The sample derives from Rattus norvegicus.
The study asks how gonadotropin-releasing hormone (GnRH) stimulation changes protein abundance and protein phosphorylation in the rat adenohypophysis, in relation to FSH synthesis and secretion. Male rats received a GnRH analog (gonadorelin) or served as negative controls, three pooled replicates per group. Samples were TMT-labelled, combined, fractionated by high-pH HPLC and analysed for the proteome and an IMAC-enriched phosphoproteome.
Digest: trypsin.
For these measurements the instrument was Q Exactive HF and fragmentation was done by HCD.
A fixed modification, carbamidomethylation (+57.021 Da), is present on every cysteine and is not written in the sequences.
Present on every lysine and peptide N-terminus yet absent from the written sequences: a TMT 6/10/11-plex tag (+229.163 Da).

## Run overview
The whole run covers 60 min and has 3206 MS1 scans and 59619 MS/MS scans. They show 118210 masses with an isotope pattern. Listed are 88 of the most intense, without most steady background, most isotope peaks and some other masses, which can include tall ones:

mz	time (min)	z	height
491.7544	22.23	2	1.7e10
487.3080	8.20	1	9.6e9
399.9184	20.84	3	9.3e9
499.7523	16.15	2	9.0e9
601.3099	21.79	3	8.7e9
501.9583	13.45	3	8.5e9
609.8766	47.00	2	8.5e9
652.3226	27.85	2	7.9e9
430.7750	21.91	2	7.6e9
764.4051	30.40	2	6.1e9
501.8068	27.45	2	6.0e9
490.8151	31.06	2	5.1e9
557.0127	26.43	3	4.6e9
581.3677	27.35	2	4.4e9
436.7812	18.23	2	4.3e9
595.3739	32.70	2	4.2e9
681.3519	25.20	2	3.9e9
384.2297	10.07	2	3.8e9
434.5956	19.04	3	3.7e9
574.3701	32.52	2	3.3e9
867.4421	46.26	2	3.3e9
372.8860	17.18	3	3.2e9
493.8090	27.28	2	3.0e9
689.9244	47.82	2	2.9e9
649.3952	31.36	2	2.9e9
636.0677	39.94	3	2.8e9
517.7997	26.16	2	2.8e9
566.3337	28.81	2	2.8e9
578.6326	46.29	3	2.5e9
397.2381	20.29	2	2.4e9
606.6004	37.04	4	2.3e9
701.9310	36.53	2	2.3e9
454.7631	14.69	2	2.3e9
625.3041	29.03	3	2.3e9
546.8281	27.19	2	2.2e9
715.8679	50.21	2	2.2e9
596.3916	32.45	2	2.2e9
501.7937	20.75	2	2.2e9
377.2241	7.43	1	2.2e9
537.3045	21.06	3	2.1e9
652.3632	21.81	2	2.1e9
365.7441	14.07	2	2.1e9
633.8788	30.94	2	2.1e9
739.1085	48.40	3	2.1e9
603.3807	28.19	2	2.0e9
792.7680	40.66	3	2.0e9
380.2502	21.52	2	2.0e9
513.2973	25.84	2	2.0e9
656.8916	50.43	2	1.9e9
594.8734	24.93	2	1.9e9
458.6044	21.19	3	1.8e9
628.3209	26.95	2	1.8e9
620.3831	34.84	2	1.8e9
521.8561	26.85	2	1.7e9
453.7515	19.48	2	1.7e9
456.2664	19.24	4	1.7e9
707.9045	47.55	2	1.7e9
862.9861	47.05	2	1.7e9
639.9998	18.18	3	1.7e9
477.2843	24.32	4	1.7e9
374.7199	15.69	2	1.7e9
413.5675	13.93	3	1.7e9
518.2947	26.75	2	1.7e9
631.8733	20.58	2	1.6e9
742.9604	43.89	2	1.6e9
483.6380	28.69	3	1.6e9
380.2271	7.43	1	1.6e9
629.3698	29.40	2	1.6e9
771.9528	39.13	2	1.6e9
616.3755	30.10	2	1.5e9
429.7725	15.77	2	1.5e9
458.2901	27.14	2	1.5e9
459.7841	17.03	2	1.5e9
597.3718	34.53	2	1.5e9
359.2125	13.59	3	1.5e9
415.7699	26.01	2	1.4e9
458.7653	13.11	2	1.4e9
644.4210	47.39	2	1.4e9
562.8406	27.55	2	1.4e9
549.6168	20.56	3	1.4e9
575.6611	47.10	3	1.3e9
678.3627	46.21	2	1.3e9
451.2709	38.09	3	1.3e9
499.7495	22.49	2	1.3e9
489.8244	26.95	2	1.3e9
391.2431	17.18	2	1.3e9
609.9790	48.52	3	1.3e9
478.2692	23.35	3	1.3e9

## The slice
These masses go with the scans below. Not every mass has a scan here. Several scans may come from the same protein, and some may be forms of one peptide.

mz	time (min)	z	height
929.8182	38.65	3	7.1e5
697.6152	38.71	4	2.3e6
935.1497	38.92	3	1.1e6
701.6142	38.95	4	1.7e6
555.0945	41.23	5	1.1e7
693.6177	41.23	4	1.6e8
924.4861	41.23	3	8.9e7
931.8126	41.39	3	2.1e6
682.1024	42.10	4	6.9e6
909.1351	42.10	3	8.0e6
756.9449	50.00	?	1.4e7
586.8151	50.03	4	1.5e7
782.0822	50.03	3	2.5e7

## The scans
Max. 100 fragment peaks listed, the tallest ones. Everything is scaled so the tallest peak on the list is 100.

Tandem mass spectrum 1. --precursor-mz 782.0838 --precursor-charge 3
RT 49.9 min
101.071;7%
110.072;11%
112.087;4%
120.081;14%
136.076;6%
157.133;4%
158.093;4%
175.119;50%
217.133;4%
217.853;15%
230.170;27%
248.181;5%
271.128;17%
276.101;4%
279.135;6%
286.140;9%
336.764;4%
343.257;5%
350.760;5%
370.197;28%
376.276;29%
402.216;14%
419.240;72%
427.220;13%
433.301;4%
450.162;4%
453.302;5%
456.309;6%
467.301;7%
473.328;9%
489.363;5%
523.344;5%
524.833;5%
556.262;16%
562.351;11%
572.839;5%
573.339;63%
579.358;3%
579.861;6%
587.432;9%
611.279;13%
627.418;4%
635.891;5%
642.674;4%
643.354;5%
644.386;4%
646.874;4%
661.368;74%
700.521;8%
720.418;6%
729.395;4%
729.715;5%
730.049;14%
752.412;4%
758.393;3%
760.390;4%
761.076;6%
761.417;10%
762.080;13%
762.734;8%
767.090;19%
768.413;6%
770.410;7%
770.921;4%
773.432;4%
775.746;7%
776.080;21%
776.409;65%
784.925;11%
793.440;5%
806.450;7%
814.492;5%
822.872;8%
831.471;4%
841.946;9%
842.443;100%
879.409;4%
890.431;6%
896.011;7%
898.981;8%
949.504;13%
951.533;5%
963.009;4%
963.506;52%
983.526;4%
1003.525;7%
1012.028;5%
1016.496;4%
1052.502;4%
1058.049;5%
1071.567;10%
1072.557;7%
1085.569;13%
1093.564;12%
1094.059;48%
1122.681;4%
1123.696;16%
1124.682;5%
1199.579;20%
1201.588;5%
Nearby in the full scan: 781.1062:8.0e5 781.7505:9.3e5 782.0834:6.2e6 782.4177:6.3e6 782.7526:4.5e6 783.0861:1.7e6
Identified fragments:
842.44 b10(2+)
661.37 y5
419.24 y3
573.34 b6(2+)
963.51 b12(2+)
175.12 y1
230.17 whole tag
776.08 precursor-H2O(3+)
1199.58 y9
402.22 y3-NH3
120.08 imm(F)
1085.57 b14(2+)
784.93 b9(2+)
587.43 b1
822.87 y13(2+)
700.52 b2
898.98 b11(2+)
1003.53 b13-NH3(2+)
456.31 b4(2+)
720.42 b8(2+)
643.35 y5-H2O
350.76 b2(2+)
1012.03 b13(2+)
158.09 y1-NH3
112.09 imm(R-NH3)
646.87 b7(2+)
879.41 y14(2+)
1052.50 y8
758.39 y6-H2O
Likeliest peptide: KIPNPDFFEDLEPFR plus a sodium ion in place of a proton (+21.982 Da), site not determined
ID confidence: 0.90
Competing matches: none

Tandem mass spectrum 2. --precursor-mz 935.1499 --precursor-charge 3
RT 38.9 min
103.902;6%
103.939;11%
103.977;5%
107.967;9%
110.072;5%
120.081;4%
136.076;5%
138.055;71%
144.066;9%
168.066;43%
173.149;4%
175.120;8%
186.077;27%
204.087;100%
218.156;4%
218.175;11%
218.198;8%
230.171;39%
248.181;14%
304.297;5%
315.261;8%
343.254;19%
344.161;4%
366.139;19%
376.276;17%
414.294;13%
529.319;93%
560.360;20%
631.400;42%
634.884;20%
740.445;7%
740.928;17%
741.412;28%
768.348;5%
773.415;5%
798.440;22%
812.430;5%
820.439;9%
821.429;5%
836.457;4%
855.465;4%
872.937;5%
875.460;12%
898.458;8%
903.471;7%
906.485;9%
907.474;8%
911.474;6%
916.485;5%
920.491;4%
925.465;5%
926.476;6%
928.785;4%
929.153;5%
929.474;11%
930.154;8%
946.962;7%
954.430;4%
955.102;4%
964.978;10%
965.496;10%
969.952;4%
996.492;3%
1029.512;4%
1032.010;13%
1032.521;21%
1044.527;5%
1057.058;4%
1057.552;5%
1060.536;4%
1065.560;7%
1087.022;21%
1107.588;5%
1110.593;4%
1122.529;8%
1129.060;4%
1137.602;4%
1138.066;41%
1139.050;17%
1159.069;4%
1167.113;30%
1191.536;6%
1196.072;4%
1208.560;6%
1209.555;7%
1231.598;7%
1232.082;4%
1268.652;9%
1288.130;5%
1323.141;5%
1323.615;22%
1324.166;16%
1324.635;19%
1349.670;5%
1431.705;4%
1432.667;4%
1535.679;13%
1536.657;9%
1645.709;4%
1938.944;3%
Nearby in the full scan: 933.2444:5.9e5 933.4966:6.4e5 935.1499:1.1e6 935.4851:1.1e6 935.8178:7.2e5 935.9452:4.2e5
Identified fragments:
529.32 b3
631.40 y4
1138.07 y16(2+)
230.17 whole tag
741.41 b5
798.44 b11(2+)
1323.62 y9
1087.02 b15(2+)
560.36 y3
634.88 b8(2+)
343.25 b1
740.93 b10(2+)
376.28 y1
1535.68 y11
414.29 b2
1032.01 y14(2+)
875.46 y6
929.47 precursor-NH3(3+)
964.98 b13(2+)
907.47 b12(2+)
898.46 b12-H2O(2+)
1122.53 b16(2+)
315.26 a1
946.96 y12(2+)
1209.56 y8 iso1
1208.56 y8
1191.54 y8-NH3
812.43 b6
929.15 precursor-H2O(3+)
768.35 y11(2+)
1129.06 y16-H2O(2+)
1029.51 b14(2+)
996.49 y13(2+)
Likeliest peptide: IADPDAVKPDDW(diox)DEDAPSK
ID confidence: 0.90
Competing matches: none

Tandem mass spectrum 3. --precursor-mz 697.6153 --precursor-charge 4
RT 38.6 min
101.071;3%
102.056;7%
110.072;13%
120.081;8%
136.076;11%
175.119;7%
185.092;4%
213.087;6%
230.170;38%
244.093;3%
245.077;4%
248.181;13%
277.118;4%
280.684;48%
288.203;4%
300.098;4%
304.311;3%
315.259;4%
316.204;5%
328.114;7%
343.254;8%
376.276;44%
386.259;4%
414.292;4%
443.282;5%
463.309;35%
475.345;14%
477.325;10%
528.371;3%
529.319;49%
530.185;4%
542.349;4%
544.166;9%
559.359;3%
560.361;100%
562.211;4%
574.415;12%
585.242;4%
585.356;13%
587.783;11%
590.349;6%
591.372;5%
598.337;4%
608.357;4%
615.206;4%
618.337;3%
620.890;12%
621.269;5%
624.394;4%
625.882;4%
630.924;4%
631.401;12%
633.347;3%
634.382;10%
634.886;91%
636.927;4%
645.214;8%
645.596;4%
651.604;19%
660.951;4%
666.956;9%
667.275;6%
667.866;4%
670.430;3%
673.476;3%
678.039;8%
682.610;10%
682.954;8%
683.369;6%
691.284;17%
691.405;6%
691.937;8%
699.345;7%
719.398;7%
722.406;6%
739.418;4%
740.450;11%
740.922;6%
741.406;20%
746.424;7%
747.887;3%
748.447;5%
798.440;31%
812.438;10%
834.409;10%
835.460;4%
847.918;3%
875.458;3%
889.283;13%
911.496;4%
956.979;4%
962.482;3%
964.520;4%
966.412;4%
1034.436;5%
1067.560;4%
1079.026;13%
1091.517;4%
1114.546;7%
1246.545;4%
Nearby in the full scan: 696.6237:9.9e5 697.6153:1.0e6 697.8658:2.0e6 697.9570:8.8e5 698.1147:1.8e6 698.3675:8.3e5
Relative to scan 2, the neutral mass is about 16.00 Da lighter. The peaks in common include that scan's b6, b8(2+), b10(2+), b11(2+), y1, y3, y4 and y6. Moved by the same mass, divided by the ion's charge: that scan's b13(2+) to 956.98, b15(2+) to 1079.03, b16(2+) to 1114.55.
Identified fragments:
560.36 y3
634.89 b8(2+)
529.32 b3
280.68 y3(2+)
376.28 y1
230.17 whole tag
463.31 y2
798.44 b11(2+)
741.41 b5
1079.03 b15(2+)
631.40 y4
740.45 internal-PDAVK
587.78 y8-H2O(2+)
812.44 b6
343.25 b1
645.21 internal-PDDW(ox)D
746.42 y5
1114.55 b16(2+)
328.11 internal-DPD
102.06 imm(E)
740.92 b10(2+)
213.09 internal-DP
316.20 y4(2+)
911.50 b7
542.35 y3-H2O
414.29 b2
956.98 b13(2+)
608.36 b4-H2O
245.08 internal-DE
625.88 b8-H2O(2+)
185.09 internal-PS
315.26 a1
528.37 internal-AVK
875.46 y6
Likeliest peptide: IADPDAVKPDDW(ox)DEDAPSK
ID confidence: 0.70
Competing matches: none

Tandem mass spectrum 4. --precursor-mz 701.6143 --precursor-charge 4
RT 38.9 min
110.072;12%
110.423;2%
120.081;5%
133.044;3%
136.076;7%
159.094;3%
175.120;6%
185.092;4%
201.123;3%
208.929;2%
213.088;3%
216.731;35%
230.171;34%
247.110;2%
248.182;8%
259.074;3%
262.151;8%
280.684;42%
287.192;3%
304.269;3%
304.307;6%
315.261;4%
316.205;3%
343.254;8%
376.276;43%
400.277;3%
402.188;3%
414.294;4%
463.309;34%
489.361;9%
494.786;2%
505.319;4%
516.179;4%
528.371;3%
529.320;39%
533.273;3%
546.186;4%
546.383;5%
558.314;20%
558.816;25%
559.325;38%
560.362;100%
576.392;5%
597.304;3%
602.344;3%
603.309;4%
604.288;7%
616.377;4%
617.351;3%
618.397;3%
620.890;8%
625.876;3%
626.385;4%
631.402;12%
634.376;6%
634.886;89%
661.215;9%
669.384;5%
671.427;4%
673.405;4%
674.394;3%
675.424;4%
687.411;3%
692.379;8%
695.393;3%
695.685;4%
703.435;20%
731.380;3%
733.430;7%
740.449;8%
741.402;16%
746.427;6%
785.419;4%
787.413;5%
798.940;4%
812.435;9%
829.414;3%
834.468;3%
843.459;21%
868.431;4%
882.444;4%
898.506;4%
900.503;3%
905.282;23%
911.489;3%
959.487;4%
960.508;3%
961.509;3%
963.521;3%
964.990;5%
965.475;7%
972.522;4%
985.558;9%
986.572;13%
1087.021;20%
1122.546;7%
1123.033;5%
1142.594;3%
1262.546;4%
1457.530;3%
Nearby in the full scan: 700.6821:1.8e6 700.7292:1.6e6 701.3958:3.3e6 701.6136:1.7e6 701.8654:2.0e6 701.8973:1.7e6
Same neutral mass as scan 2, at another charge and at about the same time. Recurring here: that scan's b6, b8(2+), b13(2+), b15(2+), b16(2+), y1, y3 and y4.
Identified fragments:
560.36 y3
634.89 b8(2+)
376.28 y1
280.68 y3(2+)
529.32 b3
230.17 whole tag
463.31 y2
1087.02 b15(2+)
741.40 b5
631.40 y4
812.44 b6
661.22 internal-PDDW(diox)D
740.45 internal-PDAVK
343.25 b1
1122.55 b16(2+)
746.43 y5
964.99 b13(2+)
315.26 a1
414.29 b2
546.19 internal-PDDW(diox)
185.09 internal-PS
528.37 internal-AVK
625.88 b8-H2O(2+)
159.09 imm(W)
316.21 y4(2+)
213.09 internal-DP
Likeliest peptide: IADPDAVKPDDW(diox)DEDAPSK
ID confidence: 0.80
Competing matches: none

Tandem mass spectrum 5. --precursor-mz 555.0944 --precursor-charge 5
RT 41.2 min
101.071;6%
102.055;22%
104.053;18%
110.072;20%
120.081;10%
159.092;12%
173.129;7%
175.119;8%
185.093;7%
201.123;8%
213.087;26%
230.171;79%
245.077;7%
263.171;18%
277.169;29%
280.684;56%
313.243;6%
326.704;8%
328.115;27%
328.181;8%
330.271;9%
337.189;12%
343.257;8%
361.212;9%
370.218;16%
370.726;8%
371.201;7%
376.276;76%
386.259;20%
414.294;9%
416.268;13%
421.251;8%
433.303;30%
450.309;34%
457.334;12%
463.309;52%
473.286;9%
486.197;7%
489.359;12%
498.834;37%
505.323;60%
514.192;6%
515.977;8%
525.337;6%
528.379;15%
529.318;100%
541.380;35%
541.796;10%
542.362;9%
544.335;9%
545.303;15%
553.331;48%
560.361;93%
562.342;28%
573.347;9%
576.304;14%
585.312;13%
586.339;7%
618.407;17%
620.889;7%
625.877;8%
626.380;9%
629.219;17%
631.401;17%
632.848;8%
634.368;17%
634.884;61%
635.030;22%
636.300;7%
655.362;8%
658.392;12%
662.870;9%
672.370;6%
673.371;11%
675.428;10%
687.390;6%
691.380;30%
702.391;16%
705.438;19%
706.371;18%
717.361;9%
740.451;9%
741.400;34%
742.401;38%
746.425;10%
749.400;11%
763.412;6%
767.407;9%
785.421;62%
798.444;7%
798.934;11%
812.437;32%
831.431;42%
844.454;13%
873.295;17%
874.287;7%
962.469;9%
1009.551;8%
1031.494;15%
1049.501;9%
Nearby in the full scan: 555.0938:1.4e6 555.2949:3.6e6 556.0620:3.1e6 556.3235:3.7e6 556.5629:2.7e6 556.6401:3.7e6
Compared with scan 2, this peptide measures about 31.99 Da lighter. The peaks in common include that scan's b3, b5, b6, b8(2+), b11(2+), y1, y3 and y4.
Identified fragments:
529.32 b3
560.36 y3
230.17 whole tag
376.28 y1
634.88 b8(2+)
280.68 y3(2+)
463.31 y2
741.40 b5
812.44 b6
328.12 internal-DPD
102.06 imm(E)
629.22 internal-PDDWD
631.40 y4
159.09 imm(W)
746.43 y5
414.29 b2
626.38 b4
740.45 internal-PDAVK
343.26 b1
625.88 b8-H2O(2+)
798.44 b11(2+)
514.19 internal-PDDW
Likeliest peptide: IADPDAVKPDDWDEDAPSK
ID confidence: 0.99
Competing matches: none

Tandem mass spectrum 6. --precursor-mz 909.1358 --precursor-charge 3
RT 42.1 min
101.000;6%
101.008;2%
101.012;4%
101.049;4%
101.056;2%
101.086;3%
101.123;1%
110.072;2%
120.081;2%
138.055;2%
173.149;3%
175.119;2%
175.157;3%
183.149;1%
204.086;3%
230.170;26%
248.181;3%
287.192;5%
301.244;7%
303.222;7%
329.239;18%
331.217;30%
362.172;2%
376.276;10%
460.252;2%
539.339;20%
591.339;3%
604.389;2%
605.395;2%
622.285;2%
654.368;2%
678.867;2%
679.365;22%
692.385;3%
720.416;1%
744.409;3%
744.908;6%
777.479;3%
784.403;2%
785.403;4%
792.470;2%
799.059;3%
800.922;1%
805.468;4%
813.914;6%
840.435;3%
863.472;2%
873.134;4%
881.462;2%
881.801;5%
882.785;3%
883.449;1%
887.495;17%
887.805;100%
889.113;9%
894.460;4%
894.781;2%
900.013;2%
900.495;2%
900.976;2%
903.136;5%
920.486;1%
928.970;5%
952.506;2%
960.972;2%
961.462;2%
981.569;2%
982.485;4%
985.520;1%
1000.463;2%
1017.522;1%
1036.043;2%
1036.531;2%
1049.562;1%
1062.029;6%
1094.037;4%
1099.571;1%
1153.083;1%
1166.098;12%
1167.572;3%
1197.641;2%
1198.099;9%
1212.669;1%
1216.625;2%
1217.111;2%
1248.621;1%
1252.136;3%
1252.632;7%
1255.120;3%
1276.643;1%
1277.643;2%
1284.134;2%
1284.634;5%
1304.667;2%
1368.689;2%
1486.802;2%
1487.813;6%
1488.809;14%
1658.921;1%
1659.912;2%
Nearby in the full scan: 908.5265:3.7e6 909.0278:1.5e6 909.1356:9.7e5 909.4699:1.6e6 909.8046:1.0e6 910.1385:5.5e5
Identified fragments:
887.81 precursor-CH4SO(3+)
331.22 b1
230.17 whole tag
679.37 y7(2+)
539.34 y2
1166.10 y16-CH4SO(2+)
376.28 y1
1198.10 y16(2+)
303.22 a1
813.91 y10(2+)
903.14 precursor-H2O(3+)
928.97 y12-CH4SO(2+)
785.40 y9(2+)
1094.04 b15(2+)
805.47 b5
692.39 b4
777.48 a5
840.44 y5
591.34 b3
1368.69 b10
960.97 y12(2+)
1000.46 y6
654.37 y3
1036.53 b14(2+)
362.17 internal-PYT
120.08 imm(F)
952.51 b6
863.47 b11(2+)
1017.52 y13(2+)
1099.57 b7
Likeliest peptide: TPYTIM(ox)FGPDKCGEDYK
ID confidence: 0.99
Competing matches: none

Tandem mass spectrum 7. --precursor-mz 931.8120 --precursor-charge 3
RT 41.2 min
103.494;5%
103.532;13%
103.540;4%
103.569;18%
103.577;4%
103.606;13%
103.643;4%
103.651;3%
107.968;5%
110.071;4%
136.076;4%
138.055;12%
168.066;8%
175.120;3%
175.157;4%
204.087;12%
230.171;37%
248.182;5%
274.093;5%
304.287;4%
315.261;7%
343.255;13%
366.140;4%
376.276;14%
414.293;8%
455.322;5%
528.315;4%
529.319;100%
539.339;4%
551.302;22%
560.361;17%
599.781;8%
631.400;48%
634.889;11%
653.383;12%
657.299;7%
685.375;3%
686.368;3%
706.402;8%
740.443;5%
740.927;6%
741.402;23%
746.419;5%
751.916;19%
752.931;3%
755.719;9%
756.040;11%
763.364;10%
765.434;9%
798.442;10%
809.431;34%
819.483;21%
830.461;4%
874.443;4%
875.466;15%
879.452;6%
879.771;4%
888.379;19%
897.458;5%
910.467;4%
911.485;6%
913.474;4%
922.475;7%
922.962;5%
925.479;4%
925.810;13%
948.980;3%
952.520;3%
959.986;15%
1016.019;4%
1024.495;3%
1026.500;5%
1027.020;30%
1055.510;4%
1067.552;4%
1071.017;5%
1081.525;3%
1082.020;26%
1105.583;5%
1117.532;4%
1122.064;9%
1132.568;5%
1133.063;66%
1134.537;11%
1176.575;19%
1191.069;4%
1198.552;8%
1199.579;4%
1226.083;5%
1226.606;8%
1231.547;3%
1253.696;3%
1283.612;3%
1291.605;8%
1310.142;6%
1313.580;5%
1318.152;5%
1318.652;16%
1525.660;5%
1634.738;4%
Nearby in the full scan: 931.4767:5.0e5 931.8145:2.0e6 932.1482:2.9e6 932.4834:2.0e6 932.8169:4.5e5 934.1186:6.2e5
Against scan 5, the neutral mass is about 21.98 Da heavier. Recurring here: scan 5's b2, b3, b5, b8(2+), y1, y3, y4 and y5. Moved by the same mass, divided by the ion's charge: scan 5's b11(2+) to 809.43.
Identified fragments:
529.32 b3
1133.06 y16(2+)
631.40 y4
230.17 whole tag
809.43 b11(2+)
1027.02 y14(2+)
1082.02 b15(2+)
741.40 b5
1176.58 y8
560.36 y3
875.47 y6
959.99 b13(2+)
376.28 y1
343.26 b1
925.81 precursor-H2O(3+)
634.89 b8(2+)
414.29 b2
315.26 a1
657.30 y9(2+)
740.93 b10(2+)
746.42 y5
455.32 internal-KP
1525.66 y11
1313.58 y9
1226.08 y18(2+)
1117.53 b16(2+)
1024.50 b14(2+)
Likeliest peptide: IADPDAVKPDDWDEDAPSK and a sodium ion in place of a proton (+21.982 Da), position not fixed by the fragments
ID confidence: 0.90
Competing matches: none

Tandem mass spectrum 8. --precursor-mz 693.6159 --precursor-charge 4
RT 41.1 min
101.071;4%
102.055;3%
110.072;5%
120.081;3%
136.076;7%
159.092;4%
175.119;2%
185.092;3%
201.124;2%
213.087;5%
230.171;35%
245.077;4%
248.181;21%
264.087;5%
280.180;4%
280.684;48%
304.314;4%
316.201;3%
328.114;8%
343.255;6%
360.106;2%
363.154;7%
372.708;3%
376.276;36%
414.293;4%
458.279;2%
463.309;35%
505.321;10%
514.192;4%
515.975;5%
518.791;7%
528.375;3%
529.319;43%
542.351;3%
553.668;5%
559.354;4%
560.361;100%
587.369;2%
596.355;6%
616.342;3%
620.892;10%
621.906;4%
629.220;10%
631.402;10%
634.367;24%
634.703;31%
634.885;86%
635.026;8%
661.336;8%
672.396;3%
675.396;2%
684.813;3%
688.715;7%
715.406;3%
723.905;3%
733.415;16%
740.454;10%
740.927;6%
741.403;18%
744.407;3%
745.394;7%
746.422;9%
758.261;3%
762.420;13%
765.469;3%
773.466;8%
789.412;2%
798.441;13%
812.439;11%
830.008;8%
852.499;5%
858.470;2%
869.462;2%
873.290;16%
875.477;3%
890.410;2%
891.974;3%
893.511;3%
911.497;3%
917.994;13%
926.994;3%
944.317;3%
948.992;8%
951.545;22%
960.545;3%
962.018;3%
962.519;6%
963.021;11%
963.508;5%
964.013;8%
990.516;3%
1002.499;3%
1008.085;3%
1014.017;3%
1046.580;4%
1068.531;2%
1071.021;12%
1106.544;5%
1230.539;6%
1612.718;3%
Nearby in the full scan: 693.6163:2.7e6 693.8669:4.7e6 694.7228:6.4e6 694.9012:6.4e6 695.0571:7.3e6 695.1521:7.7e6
Same neutral mass as scan 5, in a different charge state and at about the same time. Recurring here: scan 5's b8(2+), b11(2+), y1, y2, y3, y3(2+), y4 and y5.
Identified fragments:
560.36 y3
634.89 b8(2+)
280.68 y3(2+)
529.32 b3
376.28 y1
463.31 y2
230.17 whole tag
741.40 b5
798.44 b11(2+)
1071.02 b15(2+)
812.44 b6
740.45 internal-PDAVK
629.22 internal-PDDWD
631.40 y4
746.42 y5
328.11 internal-DPD
948.99 b13(2+)
343.26 b1
740.93 b10(2+)
1106.54 b16(2+)
213.09 internal-DP
414.29 b2
245.08 internal-DE
159.09 imm(W)
514.19 internal-PDDW
911.50 b7
102.06 imm(E)
316.20 y4(2+)
875.48 y6
758.26 internal-PDDWDE
185.09 internal-PS
542.35 y3-H2O
528.38 internal-AVK
360.11 internal-DED
Likeliest peptide: IADPDAVKPDDWDEDAPSK
ID confidence: 0.99
Competing matches: none

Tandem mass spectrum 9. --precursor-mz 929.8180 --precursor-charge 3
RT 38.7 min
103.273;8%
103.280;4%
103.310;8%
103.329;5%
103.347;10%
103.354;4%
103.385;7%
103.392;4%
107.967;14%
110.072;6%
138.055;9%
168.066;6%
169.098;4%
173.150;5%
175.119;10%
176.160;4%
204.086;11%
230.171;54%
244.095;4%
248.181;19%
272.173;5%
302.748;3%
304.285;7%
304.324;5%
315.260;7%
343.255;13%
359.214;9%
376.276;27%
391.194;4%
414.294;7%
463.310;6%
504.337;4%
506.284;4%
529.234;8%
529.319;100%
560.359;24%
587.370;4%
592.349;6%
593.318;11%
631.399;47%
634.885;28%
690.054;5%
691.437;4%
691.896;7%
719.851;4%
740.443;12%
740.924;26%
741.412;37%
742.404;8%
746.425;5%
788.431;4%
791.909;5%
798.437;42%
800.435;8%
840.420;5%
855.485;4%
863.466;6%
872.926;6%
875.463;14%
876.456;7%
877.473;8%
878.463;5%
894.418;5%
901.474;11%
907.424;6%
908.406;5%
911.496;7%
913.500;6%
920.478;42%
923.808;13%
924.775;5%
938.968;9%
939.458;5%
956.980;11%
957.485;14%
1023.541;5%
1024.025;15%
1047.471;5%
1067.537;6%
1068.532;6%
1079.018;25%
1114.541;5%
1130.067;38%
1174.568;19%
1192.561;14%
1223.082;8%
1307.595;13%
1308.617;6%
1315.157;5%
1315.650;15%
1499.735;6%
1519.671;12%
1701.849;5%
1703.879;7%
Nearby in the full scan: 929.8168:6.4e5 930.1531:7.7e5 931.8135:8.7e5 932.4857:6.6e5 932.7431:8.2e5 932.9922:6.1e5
Compared with scan 5, the neutral mass is about 16.00 Da heavier. The peaks in common include that scan's b3, b8(2+), b11(2+), y1, y2, y3, y4 and y5.
Identified fragments:
529.32 b3
230.17 whole tag
631.40 y4
798.44 b11(2+)
1130.07 y16(2+)
634.89 b8(2+)
376.28 y1
740.92 b10(2+)
1079.02 b15(2+)
560.36 y3
1174.57 y8-H2O
1024.03 y14(2+)
875.46 y6
1192.56 y8
957.49 b13(2+) iso1
343.26 b1
923.81 precursor-H2O(3+)
1307.60 y9
1519.67 y11
956.98 b13(2+)
938.97 y12(2+)
1223.08 y18(2+)
911.50 b7
414.29 b2
315.26 a1
463.31 y2
1114.54 b16(2+)
272.17 y3-NH3(2+)
746.43 y5
169.10 internal-AP
Likeliest peptide: IADPDAVKPDDW(ox)DEDAPSK
ID confidence: 0.75
Competing matches: none

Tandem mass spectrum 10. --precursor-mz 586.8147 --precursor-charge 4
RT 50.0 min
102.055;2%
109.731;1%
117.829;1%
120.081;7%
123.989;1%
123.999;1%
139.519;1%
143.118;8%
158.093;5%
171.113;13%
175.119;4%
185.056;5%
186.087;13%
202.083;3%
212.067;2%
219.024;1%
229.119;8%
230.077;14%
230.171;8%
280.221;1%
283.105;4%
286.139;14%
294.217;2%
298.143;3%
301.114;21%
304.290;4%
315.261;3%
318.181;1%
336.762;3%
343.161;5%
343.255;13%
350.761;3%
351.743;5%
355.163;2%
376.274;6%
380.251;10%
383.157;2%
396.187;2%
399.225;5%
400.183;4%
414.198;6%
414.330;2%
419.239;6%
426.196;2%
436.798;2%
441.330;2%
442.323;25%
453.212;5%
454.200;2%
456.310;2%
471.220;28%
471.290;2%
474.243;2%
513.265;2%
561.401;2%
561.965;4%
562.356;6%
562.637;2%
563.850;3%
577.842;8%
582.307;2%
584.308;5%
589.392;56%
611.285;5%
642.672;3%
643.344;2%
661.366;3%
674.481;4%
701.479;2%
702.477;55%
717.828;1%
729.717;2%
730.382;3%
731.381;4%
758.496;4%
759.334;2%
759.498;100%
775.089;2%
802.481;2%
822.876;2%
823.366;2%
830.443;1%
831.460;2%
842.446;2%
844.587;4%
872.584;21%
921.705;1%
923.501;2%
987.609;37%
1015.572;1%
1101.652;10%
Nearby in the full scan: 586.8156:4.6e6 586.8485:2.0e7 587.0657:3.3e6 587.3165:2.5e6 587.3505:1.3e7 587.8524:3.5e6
Identified fragments: none made
Likeliest peptide: unidentified

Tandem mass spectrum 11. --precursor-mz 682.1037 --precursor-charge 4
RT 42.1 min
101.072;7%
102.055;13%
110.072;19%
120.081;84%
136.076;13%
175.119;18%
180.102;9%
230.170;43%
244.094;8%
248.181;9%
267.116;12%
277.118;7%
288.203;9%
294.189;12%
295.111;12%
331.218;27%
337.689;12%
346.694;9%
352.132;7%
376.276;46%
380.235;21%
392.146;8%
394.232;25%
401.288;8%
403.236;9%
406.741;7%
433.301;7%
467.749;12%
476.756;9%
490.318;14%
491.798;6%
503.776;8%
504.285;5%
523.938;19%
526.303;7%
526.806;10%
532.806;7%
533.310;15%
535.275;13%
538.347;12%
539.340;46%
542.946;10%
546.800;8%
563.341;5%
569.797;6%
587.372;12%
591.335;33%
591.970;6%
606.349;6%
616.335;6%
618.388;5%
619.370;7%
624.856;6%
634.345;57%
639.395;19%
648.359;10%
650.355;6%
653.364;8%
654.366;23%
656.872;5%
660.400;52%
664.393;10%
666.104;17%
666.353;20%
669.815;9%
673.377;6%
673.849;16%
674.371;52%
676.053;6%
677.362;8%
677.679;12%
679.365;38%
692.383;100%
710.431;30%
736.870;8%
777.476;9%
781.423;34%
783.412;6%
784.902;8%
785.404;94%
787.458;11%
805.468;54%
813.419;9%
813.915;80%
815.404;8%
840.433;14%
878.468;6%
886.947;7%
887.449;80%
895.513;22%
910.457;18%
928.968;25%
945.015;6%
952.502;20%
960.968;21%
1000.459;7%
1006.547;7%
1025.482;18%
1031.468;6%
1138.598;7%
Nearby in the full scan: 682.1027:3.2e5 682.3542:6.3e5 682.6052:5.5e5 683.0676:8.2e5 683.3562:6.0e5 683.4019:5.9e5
Same neutral mass as scan 6, at another charge and at about the same time. Recurring here: scan 6's y2, y3, y5, y6, y7(2+), y9(2+), y10(2+) and y12(2+).
Identified fragments:
692.38 b4
785.40 y9(2+)
120.08 imm(F)
887.45 y11(2+)
813.92 y10(2+)
805.47 b5
674.37 b4-H2O
539.34 y2
376.28 y1
230.17 whole tag
679.37 y7(2+)
591.34 b3
331.22 b1
928.97 y12-CH4SO(2+)
654.37 y3
960.97 y12(2+)
666.35 precursor-CH4SO(4+) iso1
952.50 b6
523.94 y9(3+)
666.10 precursor-CH4SO(4+)
840.43 y5
136.08 imm(Y)
102.06 imm(E)
267.12 internal-M(ox)F-CO
295.11 internal-M(ox)F
787.46 b5-H2O
542.95 y10(3+)
664.39 a4
777.48 a5
736.87 y8(2+)
352.13 internal-M(ox)FG
1000.46 y6
783.41 y4
591.97 y11(3+)
563.34 a3
Likeliest peptide: TPYTIM(ox)FGPDKCGEDYK
ID confidence: 0.99
Competing matches: none

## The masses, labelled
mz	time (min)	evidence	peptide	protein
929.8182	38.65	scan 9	IADPDAVKPDDW(ox)DEDAPSK (uncertain)	Canx, if the peptide is right
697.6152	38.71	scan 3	IADPDAVKPDDW(ox)DEDAPSK (uncertain)	Canx, if the peptide is right
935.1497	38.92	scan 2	IADPDAVKPDDW(diox)DEDAPSK	Canx
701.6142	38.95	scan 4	IADPDAVKPDDW(diox)DEDAPSK (uncertain)	Canx, if the peptide is right
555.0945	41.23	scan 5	IADPDAVKPDDWDEDAPSK	Canx
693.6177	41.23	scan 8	IADPDAVKPDDWDEDAPSK	Canx
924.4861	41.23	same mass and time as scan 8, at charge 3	IADPDAVKPDDWDEDAPSK	Canx
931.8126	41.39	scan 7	IADPDAVKPDDWDEDAPSK, carrying a sodium ion in place of a proton (+21.982 Da) at an undetermined site	Canx
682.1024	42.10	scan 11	TPYTIM(ox)FGPDKCGEDYK	Canx
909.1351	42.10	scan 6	TPYTIM(ox)FGPDKCGEDYK	Canx
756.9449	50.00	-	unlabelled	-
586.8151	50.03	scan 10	unlabelled	-
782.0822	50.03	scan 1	KIPNPDFFEDLEPFR with a sodium ion in place of a proton (+21.982 Da); the site is not settled	Canx

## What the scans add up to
- Scans 1, 2, 5, 6, 7, 8 and 11: 3 peptides of Calnexin (Canx, P35565). These scans cover residues 184-200, 294-312 and 402-416 of its 591 residues. Scans 3, 4 and 9 may belong here too.